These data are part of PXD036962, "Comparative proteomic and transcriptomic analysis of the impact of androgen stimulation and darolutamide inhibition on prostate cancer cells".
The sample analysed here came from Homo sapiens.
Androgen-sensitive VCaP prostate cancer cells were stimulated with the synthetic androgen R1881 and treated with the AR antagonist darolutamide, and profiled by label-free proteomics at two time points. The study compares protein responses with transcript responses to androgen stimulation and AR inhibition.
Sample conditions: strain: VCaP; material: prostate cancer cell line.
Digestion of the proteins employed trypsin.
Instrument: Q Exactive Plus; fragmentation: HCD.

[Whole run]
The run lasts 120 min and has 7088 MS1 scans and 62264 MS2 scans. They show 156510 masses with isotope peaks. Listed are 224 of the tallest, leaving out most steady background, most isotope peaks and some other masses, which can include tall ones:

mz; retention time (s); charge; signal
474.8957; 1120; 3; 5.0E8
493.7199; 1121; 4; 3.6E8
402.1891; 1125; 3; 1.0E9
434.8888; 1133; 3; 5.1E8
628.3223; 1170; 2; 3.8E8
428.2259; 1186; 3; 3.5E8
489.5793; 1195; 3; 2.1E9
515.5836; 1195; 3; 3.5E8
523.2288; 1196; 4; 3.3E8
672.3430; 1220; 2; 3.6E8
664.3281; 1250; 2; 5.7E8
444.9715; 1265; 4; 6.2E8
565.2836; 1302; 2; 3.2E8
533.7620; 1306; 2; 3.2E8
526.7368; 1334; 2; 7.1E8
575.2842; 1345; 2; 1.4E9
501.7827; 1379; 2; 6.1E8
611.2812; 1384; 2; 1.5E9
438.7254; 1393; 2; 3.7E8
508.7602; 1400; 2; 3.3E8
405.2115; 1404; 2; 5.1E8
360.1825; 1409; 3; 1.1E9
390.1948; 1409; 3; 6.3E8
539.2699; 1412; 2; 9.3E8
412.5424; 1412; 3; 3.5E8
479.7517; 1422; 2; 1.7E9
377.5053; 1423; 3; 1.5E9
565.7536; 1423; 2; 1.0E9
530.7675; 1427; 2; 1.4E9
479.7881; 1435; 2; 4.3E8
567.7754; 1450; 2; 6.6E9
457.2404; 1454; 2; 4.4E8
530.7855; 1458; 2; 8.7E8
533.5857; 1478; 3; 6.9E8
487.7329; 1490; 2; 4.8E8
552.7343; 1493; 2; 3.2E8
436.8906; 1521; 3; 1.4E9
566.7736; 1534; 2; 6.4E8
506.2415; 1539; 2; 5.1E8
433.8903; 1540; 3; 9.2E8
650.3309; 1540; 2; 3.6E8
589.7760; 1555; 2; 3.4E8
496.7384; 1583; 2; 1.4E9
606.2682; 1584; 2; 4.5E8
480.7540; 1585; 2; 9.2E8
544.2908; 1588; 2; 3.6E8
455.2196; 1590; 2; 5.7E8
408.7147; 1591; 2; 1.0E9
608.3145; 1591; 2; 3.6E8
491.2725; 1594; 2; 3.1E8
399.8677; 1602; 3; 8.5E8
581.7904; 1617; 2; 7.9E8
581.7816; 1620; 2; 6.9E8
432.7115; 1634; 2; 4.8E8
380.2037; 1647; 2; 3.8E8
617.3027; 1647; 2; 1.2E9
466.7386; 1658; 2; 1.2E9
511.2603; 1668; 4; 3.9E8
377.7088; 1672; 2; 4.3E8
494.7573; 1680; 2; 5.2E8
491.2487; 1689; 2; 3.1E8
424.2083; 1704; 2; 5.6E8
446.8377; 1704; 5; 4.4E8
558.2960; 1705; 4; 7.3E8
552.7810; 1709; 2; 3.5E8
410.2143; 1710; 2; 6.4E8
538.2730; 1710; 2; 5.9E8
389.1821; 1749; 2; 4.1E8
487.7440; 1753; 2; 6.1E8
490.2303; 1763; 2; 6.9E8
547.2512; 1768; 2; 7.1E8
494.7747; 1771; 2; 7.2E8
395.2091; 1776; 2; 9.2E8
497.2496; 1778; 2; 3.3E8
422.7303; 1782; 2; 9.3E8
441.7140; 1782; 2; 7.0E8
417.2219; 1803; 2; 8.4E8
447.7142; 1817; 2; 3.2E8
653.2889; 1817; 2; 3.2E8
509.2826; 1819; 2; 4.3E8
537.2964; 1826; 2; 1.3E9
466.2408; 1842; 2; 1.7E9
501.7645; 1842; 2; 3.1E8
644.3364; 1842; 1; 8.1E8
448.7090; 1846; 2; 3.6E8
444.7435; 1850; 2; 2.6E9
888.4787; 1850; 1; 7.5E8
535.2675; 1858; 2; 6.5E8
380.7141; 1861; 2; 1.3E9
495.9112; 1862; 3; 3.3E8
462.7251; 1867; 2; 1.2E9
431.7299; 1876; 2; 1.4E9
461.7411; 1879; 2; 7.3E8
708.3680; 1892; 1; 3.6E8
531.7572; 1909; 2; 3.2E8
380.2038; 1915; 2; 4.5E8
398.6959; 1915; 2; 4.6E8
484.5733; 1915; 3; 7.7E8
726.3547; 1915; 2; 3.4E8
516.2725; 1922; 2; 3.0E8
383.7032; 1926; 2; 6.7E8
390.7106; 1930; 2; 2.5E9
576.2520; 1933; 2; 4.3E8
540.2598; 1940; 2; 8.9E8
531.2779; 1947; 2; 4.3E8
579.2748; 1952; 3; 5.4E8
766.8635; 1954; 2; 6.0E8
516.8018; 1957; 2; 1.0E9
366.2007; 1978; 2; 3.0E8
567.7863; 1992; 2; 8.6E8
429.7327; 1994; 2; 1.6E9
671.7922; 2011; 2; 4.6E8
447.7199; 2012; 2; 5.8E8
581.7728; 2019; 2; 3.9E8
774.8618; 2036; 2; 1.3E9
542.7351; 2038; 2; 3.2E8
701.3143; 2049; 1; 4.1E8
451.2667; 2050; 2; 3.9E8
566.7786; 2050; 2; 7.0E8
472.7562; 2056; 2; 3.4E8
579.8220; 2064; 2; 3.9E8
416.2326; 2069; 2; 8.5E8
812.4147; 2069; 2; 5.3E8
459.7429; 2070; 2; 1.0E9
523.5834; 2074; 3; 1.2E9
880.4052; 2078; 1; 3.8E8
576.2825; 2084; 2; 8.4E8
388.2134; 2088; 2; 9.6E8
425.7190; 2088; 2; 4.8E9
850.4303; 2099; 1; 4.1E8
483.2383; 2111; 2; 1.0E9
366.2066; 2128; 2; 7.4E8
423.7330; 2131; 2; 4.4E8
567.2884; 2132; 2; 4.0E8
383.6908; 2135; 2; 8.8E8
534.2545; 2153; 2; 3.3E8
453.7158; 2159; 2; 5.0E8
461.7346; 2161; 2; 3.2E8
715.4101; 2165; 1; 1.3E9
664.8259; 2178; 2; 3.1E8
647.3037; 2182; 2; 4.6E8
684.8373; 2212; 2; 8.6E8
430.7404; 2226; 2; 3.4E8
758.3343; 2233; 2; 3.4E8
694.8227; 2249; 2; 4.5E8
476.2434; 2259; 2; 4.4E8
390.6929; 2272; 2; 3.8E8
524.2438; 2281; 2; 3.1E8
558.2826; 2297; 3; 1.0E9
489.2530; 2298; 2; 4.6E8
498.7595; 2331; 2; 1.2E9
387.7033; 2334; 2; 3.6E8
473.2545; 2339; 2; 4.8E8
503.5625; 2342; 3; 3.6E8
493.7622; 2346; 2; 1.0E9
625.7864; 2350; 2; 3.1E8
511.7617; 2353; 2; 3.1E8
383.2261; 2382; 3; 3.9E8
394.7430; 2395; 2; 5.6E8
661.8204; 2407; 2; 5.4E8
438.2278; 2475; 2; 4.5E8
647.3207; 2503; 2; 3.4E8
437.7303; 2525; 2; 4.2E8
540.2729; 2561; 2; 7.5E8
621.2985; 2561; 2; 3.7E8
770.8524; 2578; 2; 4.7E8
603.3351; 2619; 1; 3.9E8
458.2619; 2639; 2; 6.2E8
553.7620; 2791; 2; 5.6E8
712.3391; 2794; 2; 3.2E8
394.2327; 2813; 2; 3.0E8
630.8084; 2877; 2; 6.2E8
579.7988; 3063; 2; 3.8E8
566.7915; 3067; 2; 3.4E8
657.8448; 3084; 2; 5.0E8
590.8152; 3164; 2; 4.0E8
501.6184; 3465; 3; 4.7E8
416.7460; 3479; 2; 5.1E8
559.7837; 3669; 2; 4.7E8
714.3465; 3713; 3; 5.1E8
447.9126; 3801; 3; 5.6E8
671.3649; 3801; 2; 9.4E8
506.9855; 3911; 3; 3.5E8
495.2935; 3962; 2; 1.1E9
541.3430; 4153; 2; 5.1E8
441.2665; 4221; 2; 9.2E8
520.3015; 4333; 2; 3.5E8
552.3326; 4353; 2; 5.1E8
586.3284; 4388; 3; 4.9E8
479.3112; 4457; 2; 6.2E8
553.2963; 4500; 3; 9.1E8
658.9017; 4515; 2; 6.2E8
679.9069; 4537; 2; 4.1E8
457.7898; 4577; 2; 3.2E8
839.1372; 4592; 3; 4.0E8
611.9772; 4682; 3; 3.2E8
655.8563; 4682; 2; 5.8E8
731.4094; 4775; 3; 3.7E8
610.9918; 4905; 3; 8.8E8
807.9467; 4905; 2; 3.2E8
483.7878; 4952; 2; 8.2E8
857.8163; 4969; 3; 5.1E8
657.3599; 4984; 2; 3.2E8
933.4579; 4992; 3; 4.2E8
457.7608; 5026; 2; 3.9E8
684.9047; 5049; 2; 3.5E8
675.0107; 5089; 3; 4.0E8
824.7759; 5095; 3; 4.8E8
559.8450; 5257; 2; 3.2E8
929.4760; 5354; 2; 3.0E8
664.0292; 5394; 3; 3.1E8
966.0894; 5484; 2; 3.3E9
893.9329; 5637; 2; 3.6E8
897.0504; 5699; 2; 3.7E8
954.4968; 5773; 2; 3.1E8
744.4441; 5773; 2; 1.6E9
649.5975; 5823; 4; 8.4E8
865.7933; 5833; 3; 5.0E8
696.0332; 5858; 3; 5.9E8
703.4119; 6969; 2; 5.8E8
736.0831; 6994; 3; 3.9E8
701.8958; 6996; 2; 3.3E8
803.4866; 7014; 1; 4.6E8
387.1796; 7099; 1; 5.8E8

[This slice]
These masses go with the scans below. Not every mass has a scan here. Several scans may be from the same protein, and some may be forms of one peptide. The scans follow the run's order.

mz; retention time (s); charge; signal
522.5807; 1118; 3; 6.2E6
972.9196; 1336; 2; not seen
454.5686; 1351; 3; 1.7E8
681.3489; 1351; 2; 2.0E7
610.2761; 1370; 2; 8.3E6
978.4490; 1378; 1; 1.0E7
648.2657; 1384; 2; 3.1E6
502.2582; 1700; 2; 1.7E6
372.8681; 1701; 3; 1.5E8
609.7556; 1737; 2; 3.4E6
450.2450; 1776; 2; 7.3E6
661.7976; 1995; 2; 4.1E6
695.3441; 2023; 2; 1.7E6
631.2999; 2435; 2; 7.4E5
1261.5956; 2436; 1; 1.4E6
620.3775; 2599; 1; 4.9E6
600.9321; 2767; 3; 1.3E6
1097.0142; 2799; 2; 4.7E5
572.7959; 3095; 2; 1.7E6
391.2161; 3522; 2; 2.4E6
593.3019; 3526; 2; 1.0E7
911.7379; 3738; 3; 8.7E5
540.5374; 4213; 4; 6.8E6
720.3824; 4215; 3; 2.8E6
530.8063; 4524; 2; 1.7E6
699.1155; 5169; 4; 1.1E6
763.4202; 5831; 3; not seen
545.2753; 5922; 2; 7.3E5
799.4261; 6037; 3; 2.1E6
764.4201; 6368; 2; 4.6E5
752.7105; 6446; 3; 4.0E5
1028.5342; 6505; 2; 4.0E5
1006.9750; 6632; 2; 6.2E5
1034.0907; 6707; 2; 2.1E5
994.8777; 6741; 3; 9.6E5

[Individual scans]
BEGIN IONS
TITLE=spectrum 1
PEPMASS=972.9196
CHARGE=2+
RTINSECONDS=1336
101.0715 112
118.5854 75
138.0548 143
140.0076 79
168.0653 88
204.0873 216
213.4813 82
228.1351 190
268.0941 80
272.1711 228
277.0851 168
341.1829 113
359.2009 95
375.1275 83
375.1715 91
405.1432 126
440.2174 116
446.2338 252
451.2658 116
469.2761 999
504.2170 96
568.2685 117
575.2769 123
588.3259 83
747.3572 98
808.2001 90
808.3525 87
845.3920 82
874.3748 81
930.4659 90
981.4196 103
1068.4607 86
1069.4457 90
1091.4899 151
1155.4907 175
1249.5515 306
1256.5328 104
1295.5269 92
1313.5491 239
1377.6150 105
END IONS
Likeliest peptide: GAVM(ox)EQGTSSSM(ox)TAESSPR
P(correct): 99%
Interpreted peaks: 446.2338 [y(4)], 1313.5491 [y(13)], 272.1711 [y(2)], 228.1351 [b(3)], 1155.4907 [y(11)], 1091.4899 [y(11)-64], 405.1432 [internal-M(ox)EQ], 575.2769 [y(5)], 568.2685 [b(6)-64], 101.0715 [a(2)], 1377.6150 [y(14)-64], 1256.5328 [y(12)], 981.4196 [y(9)], 747.3572 [y(7)], 504.2170 [b(5)], 359.2009 [y(3)], 375.1715 [b(4)], 1068.4607 [y(10)]

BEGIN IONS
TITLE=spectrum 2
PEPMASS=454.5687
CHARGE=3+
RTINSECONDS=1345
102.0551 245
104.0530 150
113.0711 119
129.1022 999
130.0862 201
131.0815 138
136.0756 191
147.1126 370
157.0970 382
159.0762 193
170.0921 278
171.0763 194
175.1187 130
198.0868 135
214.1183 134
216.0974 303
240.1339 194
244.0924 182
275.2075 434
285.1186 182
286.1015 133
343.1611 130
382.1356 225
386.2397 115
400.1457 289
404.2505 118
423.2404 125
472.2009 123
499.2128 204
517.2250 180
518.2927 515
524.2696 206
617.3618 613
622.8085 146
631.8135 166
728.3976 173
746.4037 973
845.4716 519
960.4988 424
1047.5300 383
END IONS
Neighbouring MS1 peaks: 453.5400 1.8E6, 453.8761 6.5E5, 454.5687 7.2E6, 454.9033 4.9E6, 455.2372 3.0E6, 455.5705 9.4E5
Likeliest peptide: VGGTSDVEVNEKK
P(correct): 99%
Interpreted peaks: 129.1022 [a(2)], 746.4037 [y(6)], 617.3618 [y(5)], 845.4716 [y(7)], 518.2927 [y(4)], 275.2075 [y(2)], 960.4988 [y(8)], 1047.5300 [y(9)], 157.0970 [b(2)], 147.1126 [y(1)], 216.0974 [internal-GGT], 102.0551 [imm E], 524.2696 [y(9)^2+], 499.2128 [b(6)-18], 130.0862 [y(1)-17], 159.0762 [internal-GT], 244.0924 [internal-NE], 517.2250 [b(6)], 728.3976 [y(6)-18], 631.8135 [y(12)^2+], 622.8085 [y(12)-18^2+], 131.0815 [internal-GT-28], 198.0868 [internal-GGT-18], 214.1183 [b(3)], 343.1611 [internal-EVN], 423.2404 [y(7)^2+], 472.2009 [internal-EVNE], 404.2505 [y(3)], 386.2397 [y(3)-18]

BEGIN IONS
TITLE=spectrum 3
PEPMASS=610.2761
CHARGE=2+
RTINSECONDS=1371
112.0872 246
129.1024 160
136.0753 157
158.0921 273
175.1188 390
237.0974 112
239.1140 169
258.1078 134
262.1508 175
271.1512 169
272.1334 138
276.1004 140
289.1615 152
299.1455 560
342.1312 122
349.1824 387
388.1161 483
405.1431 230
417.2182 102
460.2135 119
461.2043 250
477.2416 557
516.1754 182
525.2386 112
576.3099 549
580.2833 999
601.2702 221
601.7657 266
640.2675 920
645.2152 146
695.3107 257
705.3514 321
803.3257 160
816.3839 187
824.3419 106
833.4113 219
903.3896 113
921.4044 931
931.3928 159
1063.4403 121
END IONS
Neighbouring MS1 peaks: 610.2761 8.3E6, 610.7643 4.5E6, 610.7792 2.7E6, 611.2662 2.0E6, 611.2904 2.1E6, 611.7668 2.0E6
Likeliest peptide: (fo)-NRPEDYQGGR
P(correct): 85%
Next best: another sequence or form - 15%
Interpreted peaks: 580.2833 [y(5)], 921.4044 [y(8)], 640.2675 [b(5)], 299.1455 [b(2)], 175.1188 [y(1)], 158.0921 [y(1)-17], 601.7657 [precursor-17^2+], 695.3107 [y(6)], 461.2043 [y(8)^2+], 112.0872 [imm R-17], 601.2702 [precursor-18^2+], 271.1512 [a(2)], 803.3257 [b(6)], 931.3928 [b(7)], 136.0753 [imm Y], 289.1615 [y(3)], 272.1334 [y(3)-17], 342.1312 [internal-PED], 903.3896 [y(8)-18], 525.2386 [b(4)], 824.3419 [y(7)], 417.2182 [y(4)]

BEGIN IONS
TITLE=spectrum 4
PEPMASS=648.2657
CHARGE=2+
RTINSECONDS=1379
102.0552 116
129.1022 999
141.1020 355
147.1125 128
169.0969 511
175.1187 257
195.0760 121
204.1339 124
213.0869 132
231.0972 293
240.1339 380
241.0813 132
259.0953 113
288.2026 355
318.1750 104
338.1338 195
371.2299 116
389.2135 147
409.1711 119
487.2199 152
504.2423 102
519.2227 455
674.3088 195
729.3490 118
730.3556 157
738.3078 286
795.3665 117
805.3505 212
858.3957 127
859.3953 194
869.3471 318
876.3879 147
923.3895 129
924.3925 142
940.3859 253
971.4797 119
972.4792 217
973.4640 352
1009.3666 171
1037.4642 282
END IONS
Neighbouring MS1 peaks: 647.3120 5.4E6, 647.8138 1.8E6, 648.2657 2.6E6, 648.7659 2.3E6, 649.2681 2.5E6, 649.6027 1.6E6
Likeliest peptide: EEPAMSM(ox)DANGK
P(correct): 98%
Interpreted peaks: 129.1022 [y(1)-18], 519.2227 [y(10)^2+], 869.3471 [y(8)], 231.0972 [a(2)], 738.3078 [y(7)], 940.3859 [y(9)], 805.3505 [y(8)-64], 338.1338 [b(3)-18], 674.3088 [y(7)-64], 487.2199 [y(10)-64^2+], 389.2135 [y(4)], 876.3879 [y(9)-64], 241.0813 [b(2)-18], 147.1125 [y(1)], 204.1339 [y(2)], 409.1711 [b(4)-18], 102.0552 [a(1)], 259.0953 [b(2)], 318.1750 [y(3)], 504.2423 [y(5)]

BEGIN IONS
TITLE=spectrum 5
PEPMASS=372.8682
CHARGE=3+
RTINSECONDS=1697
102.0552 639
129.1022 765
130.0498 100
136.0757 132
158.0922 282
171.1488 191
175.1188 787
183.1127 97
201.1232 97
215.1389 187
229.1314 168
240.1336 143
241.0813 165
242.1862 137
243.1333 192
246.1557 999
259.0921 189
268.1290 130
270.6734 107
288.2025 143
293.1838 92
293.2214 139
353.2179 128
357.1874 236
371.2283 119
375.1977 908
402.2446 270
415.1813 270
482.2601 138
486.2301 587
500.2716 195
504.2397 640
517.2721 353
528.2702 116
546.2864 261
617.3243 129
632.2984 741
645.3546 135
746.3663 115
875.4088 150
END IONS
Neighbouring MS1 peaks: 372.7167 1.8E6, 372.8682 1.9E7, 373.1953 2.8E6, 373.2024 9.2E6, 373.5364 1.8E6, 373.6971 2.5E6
Likeliest peptide: LKEELEEAR
P(correct): 99%
Interpreted peaks: 246.1557 [y(2)], 375.1977 [y(3)], 175.1188 [y(1)], 504.2397 [y(4)], 102.0552 [imm E], 486.2301 [y(4)-18], 158.0922 [y(1)-17], 357.1874 [y(3)-18], 500.2716 [b(4)], 243.1333 [internal-EL], 259.0921 [internal-EE], 215.1389 [internal-EL-28], 229.1314 [y(2)-17], 241.0813 [internal-EE-18], 875.4088 [y(7)], 482.2601 [b(4)-18], 242.1862 [b(2)], 617.3243 [y(5)], 353.2179 [b(3)-18], 371.2283 [b(3)], 746.3663 [y(6)]

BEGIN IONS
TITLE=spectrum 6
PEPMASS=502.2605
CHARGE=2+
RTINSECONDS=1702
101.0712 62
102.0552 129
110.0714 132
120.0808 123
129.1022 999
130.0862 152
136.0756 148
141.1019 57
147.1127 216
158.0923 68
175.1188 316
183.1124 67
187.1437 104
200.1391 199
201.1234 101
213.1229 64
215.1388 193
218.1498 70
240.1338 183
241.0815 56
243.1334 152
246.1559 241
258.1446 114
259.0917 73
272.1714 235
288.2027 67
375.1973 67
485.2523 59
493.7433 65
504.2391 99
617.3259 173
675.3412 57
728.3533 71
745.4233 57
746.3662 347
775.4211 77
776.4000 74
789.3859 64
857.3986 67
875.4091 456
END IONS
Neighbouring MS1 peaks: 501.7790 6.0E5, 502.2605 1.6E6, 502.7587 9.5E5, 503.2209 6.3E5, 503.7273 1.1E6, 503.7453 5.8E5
Relative to scan 5, this peptide measures about 113.08 Da lighter. The two peak together, so the shorter may have broken off the longer in the ion source. The peaks in common include that scan's y(1), y(2), y(3), y(4), y(5), y(6) and y(7). Moved by the same mass: that scan's b(3) to 258.1446 (b(2) here).
Likeliest peptide: KEELEEAR
P(correct): 99%
Interpreted peaks: 875.4091 [y(7)], 746.3662 [y(6)], 175.1188 [y(1)], 246.1559 [y(2)], 240.1338 [b(2)-18], 617.3259 [y(5)], 102.0552 [imm E], 258.1446 [b(2)], 504.2391 [y(4)], 728.3533 [y(6)-18], 158.0923 [y(1)-17], 375.1973 [y(3)], 857.3986 [y(7)-18], 493.7433 [precursor-17^2+]

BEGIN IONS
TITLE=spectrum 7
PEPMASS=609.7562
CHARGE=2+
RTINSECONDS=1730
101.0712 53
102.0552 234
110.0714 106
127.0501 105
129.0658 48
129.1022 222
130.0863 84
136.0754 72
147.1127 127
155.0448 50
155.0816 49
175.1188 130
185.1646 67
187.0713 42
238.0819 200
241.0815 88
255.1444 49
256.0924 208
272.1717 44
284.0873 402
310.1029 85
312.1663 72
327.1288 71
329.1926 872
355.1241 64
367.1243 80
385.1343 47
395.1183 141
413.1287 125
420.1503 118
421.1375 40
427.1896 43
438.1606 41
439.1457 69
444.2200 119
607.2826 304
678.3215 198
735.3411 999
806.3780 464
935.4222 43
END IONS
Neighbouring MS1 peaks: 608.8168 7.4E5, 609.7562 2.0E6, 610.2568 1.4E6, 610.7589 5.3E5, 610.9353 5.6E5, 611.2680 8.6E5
Likeliest peptide: D(-h2o)GEEAGAYDGPR
P(correct): 85%
Next best: another sequence or form - 15%
Interpreted peaks: 735.3411 [y(7)], 329.1926 [y(3)], 806.3780 [y(8)], 284.0873 [b(3)], 607.2826 [y(5)], 102.0552 [imm E], 256.0924 [a(3)], 678.3215 [y(6)], 395.1183 [b(4)-18], 175.1188 [y(1)], 413.1287 [b(4)], 444.2200 [y(4)], 127.0501 [a(2)], 136.0754 [imm Y], 312.1663 [y(3)-17], 101.0712 [internal-AG-28], 155.0448 [b(2)], 255.1444 [y(2)-17], 155.0816 [internal-GP], 129.0658 [internal-AG], 385.1343 [a(4)], 272.1717 [y(2)], 427.1896 [y(4)-17], 935.4222 [y(9)], 187.0713 [internal-GE]

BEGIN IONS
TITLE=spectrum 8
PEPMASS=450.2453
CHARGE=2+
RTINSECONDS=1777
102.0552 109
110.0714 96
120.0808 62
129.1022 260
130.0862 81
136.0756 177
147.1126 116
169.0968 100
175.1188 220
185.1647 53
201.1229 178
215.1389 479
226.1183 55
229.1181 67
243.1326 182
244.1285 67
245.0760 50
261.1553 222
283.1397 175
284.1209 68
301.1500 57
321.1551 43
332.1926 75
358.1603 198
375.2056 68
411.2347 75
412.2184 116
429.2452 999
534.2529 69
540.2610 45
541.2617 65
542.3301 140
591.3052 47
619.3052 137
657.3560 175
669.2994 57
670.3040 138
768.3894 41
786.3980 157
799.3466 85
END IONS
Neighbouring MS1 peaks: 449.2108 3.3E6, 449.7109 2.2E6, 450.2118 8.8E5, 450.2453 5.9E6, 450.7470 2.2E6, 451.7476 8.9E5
Likeliest peptide: IEDIPANK
P(correct): 99%
Interpreted peaks: 429.2452 [y(4)], 215.1389 [a(2)], 129.1022 [y(1)-18], 261.1553 [y(2)], 358.1603 [b(3)], 243.1326 [b(2)], 201.1229 [internal-DI-28], 283.1397 [internal-PAN], 657.3560 [y(6)], 786.3980 [y(7)], 542.3301 [y(5)], 147.1126 [y(1)], 412.2184 [y(4)-17], 102.0552 [imm E], 169.0968 [internal-PA], 130.0862 [y(1)-17], 332.1926 [y(3)], 411.2347 [y(4)-18], 229.1181 [internal-DI], 244.1285 [y(2)-17], 245.0760 [internal-ED], 768.3894 [y(7)-18]

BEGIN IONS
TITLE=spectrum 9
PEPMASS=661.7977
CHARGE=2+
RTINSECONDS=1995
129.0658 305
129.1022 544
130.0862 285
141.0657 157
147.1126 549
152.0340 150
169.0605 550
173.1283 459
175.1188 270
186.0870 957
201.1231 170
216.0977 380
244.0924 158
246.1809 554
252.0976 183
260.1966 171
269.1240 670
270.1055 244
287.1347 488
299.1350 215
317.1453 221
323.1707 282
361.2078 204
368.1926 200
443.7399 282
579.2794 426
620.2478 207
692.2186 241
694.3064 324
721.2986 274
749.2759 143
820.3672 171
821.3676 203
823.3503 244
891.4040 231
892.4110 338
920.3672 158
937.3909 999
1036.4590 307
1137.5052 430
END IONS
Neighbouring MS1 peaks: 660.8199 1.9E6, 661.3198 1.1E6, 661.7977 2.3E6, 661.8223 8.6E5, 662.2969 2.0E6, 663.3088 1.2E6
Likeliest peptide: GQTVNEDSMDVK
P(correct): 99%
Interpreted peaks: 937.3909 [y(8)], 186.0870 [b(2)], 269.1240 [b(3)-18], 246.1809 [y(2)], 169.0605 [b(2)-17], 147.1126 [y(1)], 129.1022 [y(1)-18], 287.1347 [b(3)], 173.1283 [internal-TV-28], 1137.5052 [y(10)], 579.2794 [y(5)], 694.3064 [y(6)], 1036.4590 [y(9)], 130.0862 [y(1)-17], 823.3503 [y(7)], 270.1055 [b(3)-17], 361.2078 [y(3)], 368.1926 [b(4)-18], 201.1231 [internal-TV], 920.3672 [y(8)-17], 244.0924 [internal-NE]
Looks chimeric with: TNTLAVTGGEDDK (2+, m/z 660.82): 216.0977 [b(2)], 317.1453 [b(3)], 620.2478 [y(6)], 721.2986 [y(7)], 820.3672 [y(8)], 891.4040 [y(9)]

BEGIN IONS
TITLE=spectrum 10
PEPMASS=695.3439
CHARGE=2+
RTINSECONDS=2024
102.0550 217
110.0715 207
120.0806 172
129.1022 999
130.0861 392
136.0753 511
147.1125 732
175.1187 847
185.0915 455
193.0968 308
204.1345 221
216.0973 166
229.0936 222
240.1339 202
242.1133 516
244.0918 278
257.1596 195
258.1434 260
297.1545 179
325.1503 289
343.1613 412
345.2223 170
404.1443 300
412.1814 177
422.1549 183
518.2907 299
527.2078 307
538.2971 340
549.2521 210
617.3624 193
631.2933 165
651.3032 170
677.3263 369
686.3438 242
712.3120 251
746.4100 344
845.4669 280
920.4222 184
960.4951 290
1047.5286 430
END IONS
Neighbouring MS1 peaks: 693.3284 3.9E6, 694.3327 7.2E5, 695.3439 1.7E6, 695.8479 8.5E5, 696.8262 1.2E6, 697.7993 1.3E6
Against scan 2, this peptide measures about 27.99 Da heavier. The peaks in common include that scan's y(1), y(4), y(5), y(6), y(7), y(8) and y(9). Moved by the same mass: that scan's b(2) to 185.0915, b(3) to 242.1133.
Likeliest peptide: (fo)-VGGTSDVEVNEKK
P(correct): 90%
Interpreted peaks: 129.1022 [y(1)-18], 147.1125 [y(1)], 242.1133 [b(3)], 185.0915 [b(2)], 1047.5286 [y(9)], 343.1613 [b(4)], 130.0861 [y(1)-17], 746.4100 [y(6)], 527.2078 [b(6)-18], 518.2907 [y(4)], 960.4951 [y(8)], 325.1503 [b(4)-18], 845.4669 [y(7)], 244.0918 [internal-NE], 258.1434 [internal-EK], 686.3438 [precursor-18^2+], 102.0550 [imm E], 240.1339 [internal-EK-18], 617.3624 [y(5)], 412.1814 [b(5)-18], 216.0973 [internal-GGT]

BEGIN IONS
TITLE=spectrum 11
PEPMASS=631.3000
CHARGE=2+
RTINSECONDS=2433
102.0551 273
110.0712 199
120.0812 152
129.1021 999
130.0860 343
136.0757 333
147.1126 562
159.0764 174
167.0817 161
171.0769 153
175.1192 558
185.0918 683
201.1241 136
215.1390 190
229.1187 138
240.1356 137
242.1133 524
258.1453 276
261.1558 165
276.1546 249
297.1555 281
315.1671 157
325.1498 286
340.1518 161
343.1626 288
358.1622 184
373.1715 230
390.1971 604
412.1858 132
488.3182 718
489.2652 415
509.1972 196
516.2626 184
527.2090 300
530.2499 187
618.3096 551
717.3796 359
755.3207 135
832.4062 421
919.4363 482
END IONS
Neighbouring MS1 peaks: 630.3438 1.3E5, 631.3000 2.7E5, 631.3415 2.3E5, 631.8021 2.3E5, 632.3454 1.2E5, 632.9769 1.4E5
Compared with scan 10, the neutral mass is about 128.09 Da lighter. Shared peaks include scan 10's b(2), b(3), b(4) and y(1). Shifted by that mass: scan 10's y(4) to 390.1971 (y(3) here), y(5) to 489.2652 (y(4) here), y(6) to 618.3096 (y(5) here), y(7) to 717.3796 (y(6) here), y(8) to 832.4062 (y(7) here).
Likeliest peptide: (fo)-VGGTSDVEVNEK
P(correct): 90%
Interpreted peaks: 129.1021 [y(1)-18], 185.0918 [b(2)], 390.1971 [y(3)], 147.1126 [y(1)], 618.3096 [y(5)], 242.1133 [b(3)], 919.4363 [y(8)], 832.4062 [y(7)], 489.2652 [y(4)], 717.3796 [y(6)], 130.0860 [y(1)-17], 527.2090 [b(6)-18], 343.1626 [b(4)], 325.1498 [b(4)-18], 258.1453 [y(2)-18], 102.0551 [imm E], 276.1546 [y(2)], 373.1715 [y(3)-17], 530.2499 [y(10)-18^2+], 159.0764 [internal-GT], 167.0817 [b(2)-18], 315.1671 [a(4)], 229.1187 [internal-VE], 201.1241 [internal-VE-28], 755.3207 [b(8)-18], 412.1858 [b(5)-18]

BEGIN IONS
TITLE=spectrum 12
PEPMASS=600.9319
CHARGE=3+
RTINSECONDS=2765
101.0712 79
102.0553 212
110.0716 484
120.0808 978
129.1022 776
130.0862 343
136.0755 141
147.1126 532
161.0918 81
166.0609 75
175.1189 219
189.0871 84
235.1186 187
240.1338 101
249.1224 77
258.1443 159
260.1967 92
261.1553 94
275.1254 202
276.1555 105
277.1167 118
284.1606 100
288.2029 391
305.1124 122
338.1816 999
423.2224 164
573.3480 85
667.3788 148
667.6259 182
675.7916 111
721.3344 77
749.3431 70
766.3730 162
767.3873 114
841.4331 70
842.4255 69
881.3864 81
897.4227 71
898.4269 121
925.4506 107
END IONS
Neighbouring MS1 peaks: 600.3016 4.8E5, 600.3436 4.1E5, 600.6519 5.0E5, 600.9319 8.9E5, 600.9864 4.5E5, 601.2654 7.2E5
Likeliest peptide: (fo)-EFEKDKDDDEVFEK
P(correct): 35%
Next best: another sequence or form - 65%
Interpreted peaks: 120.0808 [imm F], 129.1022 [y(1)-18], 147.1126 [y(1)], 130.0862 [y(1)-17], 102.0553 [imm E], 423.2224 [y(3)], 258.1443 [y(2)-18], 305.1124 [b(2)], 277.1167 [a(2)], 276.1555 [y(2)], 881.3864 [y(7)]

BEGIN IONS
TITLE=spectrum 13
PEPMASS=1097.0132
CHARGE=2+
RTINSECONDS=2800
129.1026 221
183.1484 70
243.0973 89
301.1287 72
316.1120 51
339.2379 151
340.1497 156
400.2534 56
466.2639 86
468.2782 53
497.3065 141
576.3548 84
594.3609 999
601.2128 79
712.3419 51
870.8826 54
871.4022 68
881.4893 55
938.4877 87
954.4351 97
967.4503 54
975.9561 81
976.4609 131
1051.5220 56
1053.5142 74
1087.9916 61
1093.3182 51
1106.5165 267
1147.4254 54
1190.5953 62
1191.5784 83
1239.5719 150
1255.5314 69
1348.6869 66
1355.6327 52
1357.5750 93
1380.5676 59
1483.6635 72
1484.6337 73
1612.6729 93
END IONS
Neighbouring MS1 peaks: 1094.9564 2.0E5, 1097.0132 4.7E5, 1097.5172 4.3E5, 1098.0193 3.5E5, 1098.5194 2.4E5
Likeliest peptide: (ac)-AEPLKEEDGEDGSAEPPGPVK
P(correct): 99%
Interpreted peaks: 594.3609 [y(6)], 129.1026 [y(1)-18], 340.1497 [b(3)], 339.2379 [internal-PLK], 1239.5719 [y(13)], 497.3065 [y(5)], 976.4609 [y(19)^2+ iso1], 954.4351 [b(8)], 1612.6729 [y(16)], 243.0973 [b(2)], 938.4877 [y(10)], 975.9561 [y(19)^2+], 1053.5142 [y(11)], 1483.6635 [y(15)], 1255.5314 [b(11)], 1087.9916 [precursor-18^2+], 400.2534 [y(4)], 881.4893 [y(9)], 870.8826 [y(17)^2+], 967.4503 [y(19)-17^2+], 468.2782 [internal-EPLK]

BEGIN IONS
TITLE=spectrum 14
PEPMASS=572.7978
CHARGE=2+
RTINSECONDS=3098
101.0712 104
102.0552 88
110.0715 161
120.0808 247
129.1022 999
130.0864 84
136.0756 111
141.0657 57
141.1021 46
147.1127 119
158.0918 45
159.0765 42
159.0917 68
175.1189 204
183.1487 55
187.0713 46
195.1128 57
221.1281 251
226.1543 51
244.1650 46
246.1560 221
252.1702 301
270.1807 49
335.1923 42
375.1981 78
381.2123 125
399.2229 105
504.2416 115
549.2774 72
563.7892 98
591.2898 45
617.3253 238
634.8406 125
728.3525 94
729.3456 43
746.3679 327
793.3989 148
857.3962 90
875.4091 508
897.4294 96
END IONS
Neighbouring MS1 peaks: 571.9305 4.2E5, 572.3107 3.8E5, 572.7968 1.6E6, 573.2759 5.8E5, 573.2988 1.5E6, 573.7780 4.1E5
Against scan 5, the neutral mass is about 28.00 Da heavier. The peaks in common include scan 5's y(1), y(2), y(3), y(4), y(5), y(6) and y(7). Shifted by that mass: that scan's b(2) to 270.1807, b(3) to 399.2229.
Likeliest peptide: (fo)-LKEELEEAR
P(correct): 90%
Interpreted peaks: 875.4091 [y(7)], 746.3679 [y(6)], 252.1702 [b(2)-18], 617.3253 [y(5)], 246.1560 [y(2)], 175.1189 [y(1)], 381.2123 [b(3)-18], 504.2416 [y(4)], 399.2229 [b(3)], 563.7892 [precursor-18^2+], 728.3525 [y(6)-18], 857.3962 [y(7)-18], 102.0552 [imm E], 375.1981 [y(3)], 270.1807 [b(2)], 158.0918 [y(1)-17], 729.3456 [y(6)-17]

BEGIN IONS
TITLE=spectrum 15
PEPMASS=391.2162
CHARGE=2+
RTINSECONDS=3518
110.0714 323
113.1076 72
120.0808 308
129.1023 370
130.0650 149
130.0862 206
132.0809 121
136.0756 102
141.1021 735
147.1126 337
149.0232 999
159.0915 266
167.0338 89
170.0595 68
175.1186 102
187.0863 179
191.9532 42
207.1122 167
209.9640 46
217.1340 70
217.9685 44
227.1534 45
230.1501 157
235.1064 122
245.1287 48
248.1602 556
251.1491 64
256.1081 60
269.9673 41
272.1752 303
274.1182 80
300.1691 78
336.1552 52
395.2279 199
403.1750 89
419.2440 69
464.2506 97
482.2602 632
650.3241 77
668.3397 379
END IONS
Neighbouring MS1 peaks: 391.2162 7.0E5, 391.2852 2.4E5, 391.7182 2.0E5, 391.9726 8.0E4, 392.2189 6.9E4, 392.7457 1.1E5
Likeliest peptide: no reliable match

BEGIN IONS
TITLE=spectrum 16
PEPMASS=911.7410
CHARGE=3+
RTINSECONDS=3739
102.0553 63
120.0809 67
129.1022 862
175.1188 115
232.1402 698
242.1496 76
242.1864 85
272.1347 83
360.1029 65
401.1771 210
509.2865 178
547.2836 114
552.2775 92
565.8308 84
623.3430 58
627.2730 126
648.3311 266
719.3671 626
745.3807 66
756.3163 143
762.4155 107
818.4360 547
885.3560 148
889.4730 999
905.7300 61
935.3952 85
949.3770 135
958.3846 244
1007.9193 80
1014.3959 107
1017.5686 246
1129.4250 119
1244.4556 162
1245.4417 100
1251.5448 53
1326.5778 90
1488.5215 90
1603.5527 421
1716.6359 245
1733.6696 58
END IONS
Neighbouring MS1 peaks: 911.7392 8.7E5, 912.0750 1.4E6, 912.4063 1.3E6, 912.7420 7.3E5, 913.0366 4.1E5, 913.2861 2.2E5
Likeliest peptide: RDEPEEEEDDEDDLKAVATSLDGR
P(correct): 99%
Interpreted peaks: 889.4730 [y(9)], 232.1402 [y(2)], 719.3671 [y(7)], 818.4360 [y(8)], 1603.5527 [b(13)], 648.3311 [y(6)], 1017.5686 [y(10)], 1716.6359 [b(14)], 958.3846 [b(16)^2+], 401.1771 [b(3)], 509.2865 [y(10)^2+], 1244.4556 [b(10)], 885.3560 [b(7)], 756.3163 [b(6)], 949.3770 [b(16)-18^2+], 627.2730 [b(5)], 1129.4250 [b(9)], 175.1188 [y(1)], 547.2836 [y(5)], 1014.3959 [b(8)], 1488.5215 [b(12)], 242.1864 [internal-LK], 565.8308 [y(11)^2+], 272.1347 [b(2)], 1007.9193 [b(17)^2+], 242.1496 [internal-AVA], 745.3807 [y(14)^2+], 360.1029 [internal-EDD], 102.0553 [imm E], 905.7300 [precursor-18^3+], 623.3430 [y(12)^2+], 1251.5448 [b(22)^2+]

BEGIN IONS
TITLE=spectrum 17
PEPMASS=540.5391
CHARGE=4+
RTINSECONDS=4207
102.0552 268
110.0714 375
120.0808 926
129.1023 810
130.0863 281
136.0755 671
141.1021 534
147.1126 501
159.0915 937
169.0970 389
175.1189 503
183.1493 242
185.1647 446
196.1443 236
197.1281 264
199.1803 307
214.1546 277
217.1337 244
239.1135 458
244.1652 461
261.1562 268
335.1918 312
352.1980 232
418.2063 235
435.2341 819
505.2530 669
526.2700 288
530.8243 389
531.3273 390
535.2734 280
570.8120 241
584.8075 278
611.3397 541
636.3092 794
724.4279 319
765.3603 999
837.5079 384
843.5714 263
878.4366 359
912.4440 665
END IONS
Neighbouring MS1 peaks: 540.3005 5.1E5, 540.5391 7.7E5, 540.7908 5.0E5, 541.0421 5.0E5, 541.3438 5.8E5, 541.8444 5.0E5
Likeliest peptide: RKDPELWGSVLLESNPYR
P(correct): 90%
Interpreted peaks: 159.0915 [imm W], 435.2341 [y(3)], 636.3092 [y(5)], 136.0755 [imm Y], 175.1189 [y(1)], 878.4366 [y(7)], 526.2700 [b(9)-18^2+], 535.2734 [b(9)^2+], 584.8075 [b(10)^2+], 102.0552 [imm E], 418.2063 [y(3)-17]

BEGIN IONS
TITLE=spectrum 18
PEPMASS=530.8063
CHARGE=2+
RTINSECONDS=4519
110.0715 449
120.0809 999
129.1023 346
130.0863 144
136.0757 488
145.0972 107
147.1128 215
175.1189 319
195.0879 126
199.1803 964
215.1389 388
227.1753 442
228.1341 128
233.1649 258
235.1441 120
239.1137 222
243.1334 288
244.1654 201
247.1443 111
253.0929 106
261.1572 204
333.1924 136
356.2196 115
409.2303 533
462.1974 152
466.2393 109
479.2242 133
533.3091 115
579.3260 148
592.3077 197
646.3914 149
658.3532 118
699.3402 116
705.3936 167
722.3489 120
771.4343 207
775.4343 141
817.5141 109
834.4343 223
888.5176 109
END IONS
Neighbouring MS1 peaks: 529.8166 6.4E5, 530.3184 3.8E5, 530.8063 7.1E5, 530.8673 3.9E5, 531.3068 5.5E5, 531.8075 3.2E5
Likeliest peptide: IIEKDAMIK
P(correct): 90%
Interpreted peaks: 199.1803 [a(2)], 227.1753 [b(2)], 129.1023 [y(1)-18], 834.4343 [y(7)], 147.1128 [y(1)], 705.3936 [y(6)], 130.0863 [y(1)-17], 356.2196 [b(3)]

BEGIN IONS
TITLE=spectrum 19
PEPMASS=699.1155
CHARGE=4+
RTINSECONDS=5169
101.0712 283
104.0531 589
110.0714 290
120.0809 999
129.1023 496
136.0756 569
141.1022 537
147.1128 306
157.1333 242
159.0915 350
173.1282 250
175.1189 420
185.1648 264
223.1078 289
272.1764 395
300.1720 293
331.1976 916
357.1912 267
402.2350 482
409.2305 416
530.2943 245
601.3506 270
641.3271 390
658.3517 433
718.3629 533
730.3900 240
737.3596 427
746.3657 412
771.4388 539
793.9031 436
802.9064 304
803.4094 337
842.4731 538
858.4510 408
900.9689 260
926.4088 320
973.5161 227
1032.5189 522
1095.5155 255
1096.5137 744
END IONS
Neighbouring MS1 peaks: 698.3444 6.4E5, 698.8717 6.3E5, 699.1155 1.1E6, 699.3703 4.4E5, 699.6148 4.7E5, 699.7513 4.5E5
Likeliest peptide: RLSLMEQVSGVEAFLQASQPPDPHR as its M+1 isotope
P(correct): 85%
Next best: another sequence or form - 15%
Interpreted peaks: 120.0809 [imm F], 104.0531 [imm M], 718.3629 [y(6)], 175.1189 [y(1)], 409.2305 [y(3)], 858.4510 [b(7)], 110.0714 [imm H], 101.0712 [imm Q], 601.3506 [b(5)], 730.3900 [b(6)]
Looks chimeric with: SYPHAKPPYSYISLITMAIQQAPSK (4+, m/z 698.62): 147.1128 [y(1)], 331.1976 [y(3)], 402.2350 [y(4)], 530.2943 [y(5)], 658.3517 [y(6)], 771.4388 [y(7)], 842.4731 [y(8)], 973.5161 [y(9)]

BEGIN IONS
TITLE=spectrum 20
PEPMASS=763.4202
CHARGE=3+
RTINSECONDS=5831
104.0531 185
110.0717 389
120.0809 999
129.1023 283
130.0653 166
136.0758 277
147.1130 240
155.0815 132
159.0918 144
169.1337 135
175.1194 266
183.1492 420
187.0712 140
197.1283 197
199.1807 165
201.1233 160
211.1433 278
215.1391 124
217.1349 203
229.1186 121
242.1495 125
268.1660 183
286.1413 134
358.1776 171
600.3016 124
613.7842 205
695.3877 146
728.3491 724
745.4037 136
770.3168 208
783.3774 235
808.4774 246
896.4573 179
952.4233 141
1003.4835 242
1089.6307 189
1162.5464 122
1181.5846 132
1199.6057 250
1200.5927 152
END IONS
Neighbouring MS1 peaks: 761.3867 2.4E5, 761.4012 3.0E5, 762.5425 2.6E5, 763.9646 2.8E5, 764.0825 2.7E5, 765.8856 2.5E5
Likeliest peptide: PGLLWQLPLAPVFQPTSHMR
P(correct): 90%
Interpreted peaks: 120.0809 [imm F], 728.3491 [y(6)], 183.1492 [internal-LP-28], 110.0717 [imm H], 211.1433 [internal-LP], 175.1194 [y(1)], 1199.6057 [y(10)], 808.4774 [b(7)], 1003.4835 [y(8)], 197.1283 [internal-PV], 1089.6307 [b(10)], 104.0531 [imm M], 268.1660 [b(3)], 695.3877 [b(6)], 159.0918 [imm W], 169.1337 [internal-PV-28], 286.1413 [internal-PTS], 155.0815 [b(2)], 1181.5846 [y(10)-18], 242.1495 [internal-QL], 600.3016 [y(10)^2+]

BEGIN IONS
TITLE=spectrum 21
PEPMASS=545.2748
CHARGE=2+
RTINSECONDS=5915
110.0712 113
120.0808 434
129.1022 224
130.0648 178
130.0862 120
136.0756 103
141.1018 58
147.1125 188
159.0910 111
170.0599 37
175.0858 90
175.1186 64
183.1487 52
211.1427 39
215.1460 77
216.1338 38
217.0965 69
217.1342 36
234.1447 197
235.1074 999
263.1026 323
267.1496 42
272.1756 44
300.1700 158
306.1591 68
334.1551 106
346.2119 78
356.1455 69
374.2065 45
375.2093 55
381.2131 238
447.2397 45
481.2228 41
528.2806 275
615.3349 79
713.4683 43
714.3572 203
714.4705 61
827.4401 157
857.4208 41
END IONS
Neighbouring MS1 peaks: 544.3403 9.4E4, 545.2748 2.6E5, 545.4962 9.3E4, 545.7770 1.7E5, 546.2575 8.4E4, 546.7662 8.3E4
Likeliest peptide: DFLWFFSK
P(correct): 99%
Interpreted peaks: 235.1074 [a(2)], 120.0808 [imm F], 263.1026 [b(2)], 528.2806 [y(4)], 381.2131 [y(3)], 129.1022 [y(1)-18], 714.3572 [y(5)], 234.1447 [y(2)], 147.1125 [y(1)], 300.1700 [internal-LW], 827.4401 [y(6)], 130.0862 [y(1)-17], 159.0910 [imm W], 334.1551 [internal-WF], 306.1591 [internal-WF-28], 447.2397 [internal-FLW], 272.1756 [internal-LW-28], 481.2228 [internal-WFF], 216.1338 [y(2)-18]

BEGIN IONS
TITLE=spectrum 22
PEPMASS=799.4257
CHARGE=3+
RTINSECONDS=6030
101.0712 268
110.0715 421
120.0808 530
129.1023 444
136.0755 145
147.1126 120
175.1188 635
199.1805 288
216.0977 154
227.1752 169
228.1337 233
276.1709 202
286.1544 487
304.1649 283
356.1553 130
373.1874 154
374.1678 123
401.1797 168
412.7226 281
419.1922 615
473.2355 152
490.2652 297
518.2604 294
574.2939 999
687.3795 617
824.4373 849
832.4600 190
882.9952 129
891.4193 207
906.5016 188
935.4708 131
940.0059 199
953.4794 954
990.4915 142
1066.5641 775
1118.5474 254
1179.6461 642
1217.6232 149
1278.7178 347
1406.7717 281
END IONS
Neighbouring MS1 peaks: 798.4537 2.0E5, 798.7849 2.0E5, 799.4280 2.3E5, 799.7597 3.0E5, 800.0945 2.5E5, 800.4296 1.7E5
Likeliest peptide: (fo)-KFDVNTSAVQVLIEHIGNLDR
P(correct): 65%
Next best: another sequence or form - 35%
Interpreted peaks: 574.2939 [y(5)], 953.4794 [y(8)], 824.4373 [y(7)], 1066.5641 [y(9)], 1179.6461 [y(10)], 175.1188 [y(1)], 687.3795 [y(6)], 419.1922 [b(3)], 120.0808 [imm F], 286.1544 [b(2)-18], 129.1023 [a(1)], 110.0715 [imm H], 1278.7178 [y(11)], 490.2652 [a(4)], 518.2604 [b(4)], 199.1805 [internal-LI-28], 304.1649 [b(2)], 1406.7717 [y(12)], 412.7226 [y(7)^2+], 101.0712 [imm Q], 1118.5474 [b(10)], 228.1337 [internal-VQ], 891.4193 [b(8)], 276.1709 [a(2)], 940.0059 [y(17)^2+], 832.4600 [y(15)^2+], 227.1752 [internal-LI], 401.1797 [b(3)-18], 216.0977 [internal-NT], 1217.6232 [b(11)], 990.4915 [b(9)], 935.4708 [y(8)-18], 374.1678 [internal-NTSA]

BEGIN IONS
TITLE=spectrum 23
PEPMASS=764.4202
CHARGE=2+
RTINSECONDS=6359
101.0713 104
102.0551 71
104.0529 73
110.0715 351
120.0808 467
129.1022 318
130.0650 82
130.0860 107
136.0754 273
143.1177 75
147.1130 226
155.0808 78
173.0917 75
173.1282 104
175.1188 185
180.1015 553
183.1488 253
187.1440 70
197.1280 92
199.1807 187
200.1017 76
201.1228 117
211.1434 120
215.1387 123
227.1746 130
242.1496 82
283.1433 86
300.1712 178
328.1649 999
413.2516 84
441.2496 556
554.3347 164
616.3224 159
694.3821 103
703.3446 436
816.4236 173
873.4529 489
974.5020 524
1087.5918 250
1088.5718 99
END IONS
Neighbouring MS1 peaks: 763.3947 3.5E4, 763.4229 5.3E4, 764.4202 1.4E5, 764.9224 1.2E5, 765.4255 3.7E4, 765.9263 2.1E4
Likeliest peptide: (fo)-WLLLTGISAQQNR
P(correct): 90%
Interpreted peaks: 328.1649 [b(2)], 441.2496 [b(3)], 974.5020 [y(9)], 873.4529 [y(8)], 703.3446 [y(6)], 1087.5918 [y(10)], 199.1807 [internal-LL-28], 175.1188 [y(1)], 300.1712 [a(2)], 816.4236 [y(7)], 554.3347 [b(4)], 616.3224 [y(5)], 227.1746 [internal-LL], 215.1387 [internal-LT], 201.1228 [internal-IS], 173.1282 [internal-IS-28], 101.0713 [imm Q], 694.3821 [b(6)-18], 197.1280 [internal-LT-18], 413.2516 [a(3)], 200.1017 [internal-AQ], 187.1440 [internal-LT-28]

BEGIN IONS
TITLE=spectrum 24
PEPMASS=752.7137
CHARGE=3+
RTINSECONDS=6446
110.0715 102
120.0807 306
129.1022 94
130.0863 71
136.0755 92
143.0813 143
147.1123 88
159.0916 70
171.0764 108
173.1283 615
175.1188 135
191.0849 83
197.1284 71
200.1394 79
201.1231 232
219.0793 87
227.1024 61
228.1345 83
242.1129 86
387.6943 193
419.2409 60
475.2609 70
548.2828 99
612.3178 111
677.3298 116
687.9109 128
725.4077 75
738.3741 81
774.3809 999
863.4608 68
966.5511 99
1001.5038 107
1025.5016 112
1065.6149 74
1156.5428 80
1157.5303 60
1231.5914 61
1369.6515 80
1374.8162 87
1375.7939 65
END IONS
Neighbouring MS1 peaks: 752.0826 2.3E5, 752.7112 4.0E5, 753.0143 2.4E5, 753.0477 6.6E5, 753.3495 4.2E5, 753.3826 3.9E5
Likeliest peptide: SLESWLTHAMVNIPEEMLR
P(correct): 99%
Interpreted peaks: 774.3809 [y(6)], 173.1283 [a(2)], 201.1231 [b(2)], 387.6943 [y(6)^2+], 175.1188 [y(1)], 677.3298 [y(5)], 1025.5016 [b(9)], 1001.5038 [y(8)], 110.0715 [imm H], 548.2828 [y(4)], 228.1345 [internal-NI], 1156.5428 [b(10)], 1369.6515 [b(12)], 200.1394 [internal-NI-28], 159.0916 [imm W], 227.1024 [internal-PE], 419.2409 [y(3)]

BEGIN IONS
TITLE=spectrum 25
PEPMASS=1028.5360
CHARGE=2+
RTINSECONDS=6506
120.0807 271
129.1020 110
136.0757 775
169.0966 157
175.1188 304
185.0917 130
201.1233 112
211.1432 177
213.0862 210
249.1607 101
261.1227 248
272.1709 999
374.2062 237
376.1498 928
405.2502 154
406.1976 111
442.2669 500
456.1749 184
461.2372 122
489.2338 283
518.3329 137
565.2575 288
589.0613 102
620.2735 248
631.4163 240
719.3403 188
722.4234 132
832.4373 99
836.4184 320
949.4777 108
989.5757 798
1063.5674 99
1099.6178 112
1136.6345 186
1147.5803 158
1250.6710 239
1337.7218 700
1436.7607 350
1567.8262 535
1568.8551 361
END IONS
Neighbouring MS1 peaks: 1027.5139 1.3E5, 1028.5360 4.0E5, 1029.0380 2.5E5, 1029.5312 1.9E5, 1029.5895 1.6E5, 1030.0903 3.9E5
Likeliest peptide: DPYIMVSNFPGIVTSFIR
P(correct): 99%
Interpreted peaks: 376.1498 [b(3)], 989.5757 [y(9)], 136.0757 [imm Y], 1337.7218 [y(12)], 1567.8262 [y(14)], 175.1188 [y(1)], 489.2338 [b(4)], 120.0807 [imm F], 261.1227 [internal-PY], 620.2735 [b(5)], 374.2062 [internal-PYI], 213.0862 [b(2)], 719.3403 [b(6)], 1136.6345 [y(10)], 722.4234 [y(6)], 185.0917 [a(2)], 461.2372 [a(4)], 201.1233 [internal-VT]

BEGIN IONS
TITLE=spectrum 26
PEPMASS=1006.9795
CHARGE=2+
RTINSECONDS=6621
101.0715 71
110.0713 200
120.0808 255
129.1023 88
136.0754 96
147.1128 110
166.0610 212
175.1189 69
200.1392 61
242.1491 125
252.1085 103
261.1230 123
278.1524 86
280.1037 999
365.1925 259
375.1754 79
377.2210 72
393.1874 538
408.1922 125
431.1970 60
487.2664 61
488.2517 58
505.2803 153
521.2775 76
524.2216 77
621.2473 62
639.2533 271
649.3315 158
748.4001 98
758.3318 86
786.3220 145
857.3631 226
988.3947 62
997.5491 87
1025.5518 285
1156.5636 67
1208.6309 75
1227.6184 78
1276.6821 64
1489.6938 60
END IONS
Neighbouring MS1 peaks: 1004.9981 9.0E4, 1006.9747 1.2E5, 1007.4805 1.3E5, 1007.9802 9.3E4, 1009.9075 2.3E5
Likeliest peptide: (fo)-HNIMDFAMPYFIQVMK
P(correct): 90%
Interpreted peaks: 280.1037 [b(2)], 393.1874 [b(3)], 1025.5518 [y(8)], 639.2533 [b(5)], 365.1925 [a(3)], 120.0808 [imm F], 857.3631 [b(7)], 166.0610 [b(1)], 110.0713 [imm H], 649.3315 [internal-PYFIQ], 505.2803 [y(4)], 786.3220 [b(6)], 408.1922 [internal-PYF], 242.1491 [internal-IQ], 261.1230 [y(2)-17], 147.1128 [y(1)], 252.1085 [a(2)], 748.4001 [y(6)-17], 136.0754 [imm Y], 129.1023 [y(1)-18], 758.3318 [a(6)], 278.1524 [y(2)], 375.1754 [b(3)-18], 1227.6184 [y(10)], 524.2216 [b(4)], 521.2775 [internal-PYFI], 377.2210 [y(3)], 101.0715 [imm Q], 988.3947 [b(8)], 621.2473 [b(5)-18], 487.2664 [y(4)-18], 488.2517 [y(4)-17]

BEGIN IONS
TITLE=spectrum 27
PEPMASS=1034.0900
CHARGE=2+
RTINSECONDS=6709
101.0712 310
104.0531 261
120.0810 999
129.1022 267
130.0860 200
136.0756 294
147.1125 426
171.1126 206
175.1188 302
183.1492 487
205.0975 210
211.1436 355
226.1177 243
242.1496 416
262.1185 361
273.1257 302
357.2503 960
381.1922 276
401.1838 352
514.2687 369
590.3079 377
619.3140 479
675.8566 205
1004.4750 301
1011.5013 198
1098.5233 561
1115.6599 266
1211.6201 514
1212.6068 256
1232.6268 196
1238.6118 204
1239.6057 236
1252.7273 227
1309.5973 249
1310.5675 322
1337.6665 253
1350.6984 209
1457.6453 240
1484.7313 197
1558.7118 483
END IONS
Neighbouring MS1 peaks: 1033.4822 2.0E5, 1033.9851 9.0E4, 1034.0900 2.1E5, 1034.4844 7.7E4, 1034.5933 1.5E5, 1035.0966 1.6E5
Likeliest peptide: (fo)-LMQITSLHSLNAFLLPIK
P(correct): 40%
Next best: another sequence or form - 60%
Interpreted peaks: 120.0810 [imm F], 357.2503 [y(3)], 147.1125 [y(1)], 514.2687 [b(4)], 401.1838 [b(3)], 101.0712 [imm Q], 273.1257 [b(2)], 129.1022 [y(1)-18], 104.0531 [imm M], 1337.6665 [b(12)], 1252.7273 [y(11)], 130.0860 [y(1)-17], 1484.7313 [b(13)]

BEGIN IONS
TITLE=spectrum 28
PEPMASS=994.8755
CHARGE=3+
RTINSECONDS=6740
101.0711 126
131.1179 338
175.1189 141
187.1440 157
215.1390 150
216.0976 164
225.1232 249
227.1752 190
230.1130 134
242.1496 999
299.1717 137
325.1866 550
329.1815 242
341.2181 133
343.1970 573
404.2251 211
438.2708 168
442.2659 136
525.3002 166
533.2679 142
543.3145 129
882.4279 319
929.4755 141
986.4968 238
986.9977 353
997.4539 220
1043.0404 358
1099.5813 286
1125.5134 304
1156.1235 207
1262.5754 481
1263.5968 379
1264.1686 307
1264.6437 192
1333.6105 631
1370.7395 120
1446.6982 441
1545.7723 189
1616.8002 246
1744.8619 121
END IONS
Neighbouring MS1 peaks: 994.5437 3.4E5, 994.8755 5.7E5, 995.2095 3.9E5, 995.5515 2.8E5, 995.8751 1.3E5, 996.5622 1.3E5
Likeliest peptide: unassigned

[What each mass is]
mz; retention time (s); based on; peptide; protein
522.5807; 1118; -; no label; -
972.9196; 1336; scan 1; GAVM(ox)EQGTSSSM(ox)TAESSPR; WNK2
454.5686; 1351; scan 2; VGGTSDVEVNEKK; HSPD1
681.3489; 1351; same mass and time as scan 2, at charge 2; VGGTSDVEVNEKK; HSPD1
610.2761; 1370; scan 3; (fo)-NRPEDYQGGR; PDIA6
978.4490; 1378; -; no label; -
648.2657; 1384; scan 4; EEPAMSM(ox)DANGK; COPB2
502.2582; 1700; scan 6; KEELEEAR; EIF4G1
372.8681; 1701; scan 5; LKEELEEAR; EIF4G1
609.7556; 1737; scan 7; D(-h2o)GEEAGAYDGPR; PDIA3
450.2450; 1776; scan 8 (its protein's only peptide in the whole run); IEDIPANK; SLC15A2 (rests on one peptide)
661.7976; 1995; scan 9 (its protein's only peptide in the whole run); GQTVNEDSMDVK; SCML2 (rests on one peptide)
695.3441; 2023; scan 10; (fo)-VGGTSDVEVNEKK; HSPD1
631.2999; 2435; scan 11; (fo)-VGGTSDVEVNEK; HSPD1
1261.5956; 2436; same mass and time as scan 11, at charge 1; (fo)-VGGTSDVEVNEK; HSPD1
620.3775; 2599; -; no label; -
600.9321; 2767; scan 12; (fo)-EFEKDKDDDEVFEK (only a guess); EIF4G1, if the peptide is right
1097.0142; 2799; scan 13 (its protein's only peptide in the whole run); (ac)-AEPLKEEDGEDGSAEPPGPVK; MAPK7 (rests on one peptide)
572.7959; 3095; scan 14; (fo)-LKEELEEAR; EIF4G1
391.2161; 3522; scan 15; no label; -
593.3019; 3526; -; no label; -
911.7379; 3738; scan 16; RDEPEEEEDDEDDLKAVATSLDGR; WNK2
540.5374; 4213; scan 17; RKDPELWGSVLLESNPYR; CLTC
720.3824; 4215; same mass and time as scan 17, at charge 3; RKDPELWGSVLLESNPYR; CLTC
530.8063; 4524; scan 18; IIEKDAMIK; AMOTL1 (or a close relative)
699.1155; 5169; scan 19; RLSLMEQVSGVEAFLQASQPPDPHR as its M+1 isotope; -
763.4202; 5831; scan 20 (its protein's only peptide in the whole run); PGLLWQLPLAPVFQPTSHMR; FPGS (rests on one peptide)
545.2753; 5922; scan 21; DFLWFFSK; SOAT1
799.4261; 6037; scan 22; (fo)-KFDVNTSAVQVLIEHIGNLDR (uncertain); CLTC, if the peptide is right
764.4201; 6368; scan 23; (fo)-WLLLTGISAQQNR; CLTC
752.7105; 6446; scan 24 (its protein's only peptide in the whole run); SLESWLTHAMVNIPEEMLR; RFX1 (rests on one peptide)
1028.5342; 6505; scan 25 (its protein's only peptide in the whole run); DPYIMVSNFPGIVTSFIR; SLC50A1 (rests on one peptide)
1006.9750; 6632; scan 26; (fo)-HNIMDFAMPYFIQVMK; CLTC
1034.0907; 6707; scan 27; (fo)-LMQITSLHSLNAFLLPIK (only a guess); GMPS, if the peptide is right
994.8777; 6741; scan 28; no label; -

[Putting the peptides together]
- Scans 1 and 16: 2 peptides of Serine/threonine-protein kinase WNK2 (WNK2, Q9Y3S1). These scans cover residues 170-193 and 1670-1688 of its 2297 residues.
- Scans 2, 10 and 11: 2 peptides of 60 kDa heat shock protein, mitochondrial (HSPD1, P10809). These scans cover residues 406-418 of its 573 residues.
- Scans 5, 6 and 14: 2 peptides of Eukaryotic translation initiation factor 4 gamma 1 (EIF4G1, Q04637). These scans cover residues 880-888 of its 1599 residues. Scan 12 may belong here too.
- Scans 17, 23 and 26: 3 peptides of Clathrin heavy chain 1 (CLTC, Q00610). These scans cover residues 164-176, 950-967 and 1589-1604 of its 1675 residues. Scan 22 may belong here too.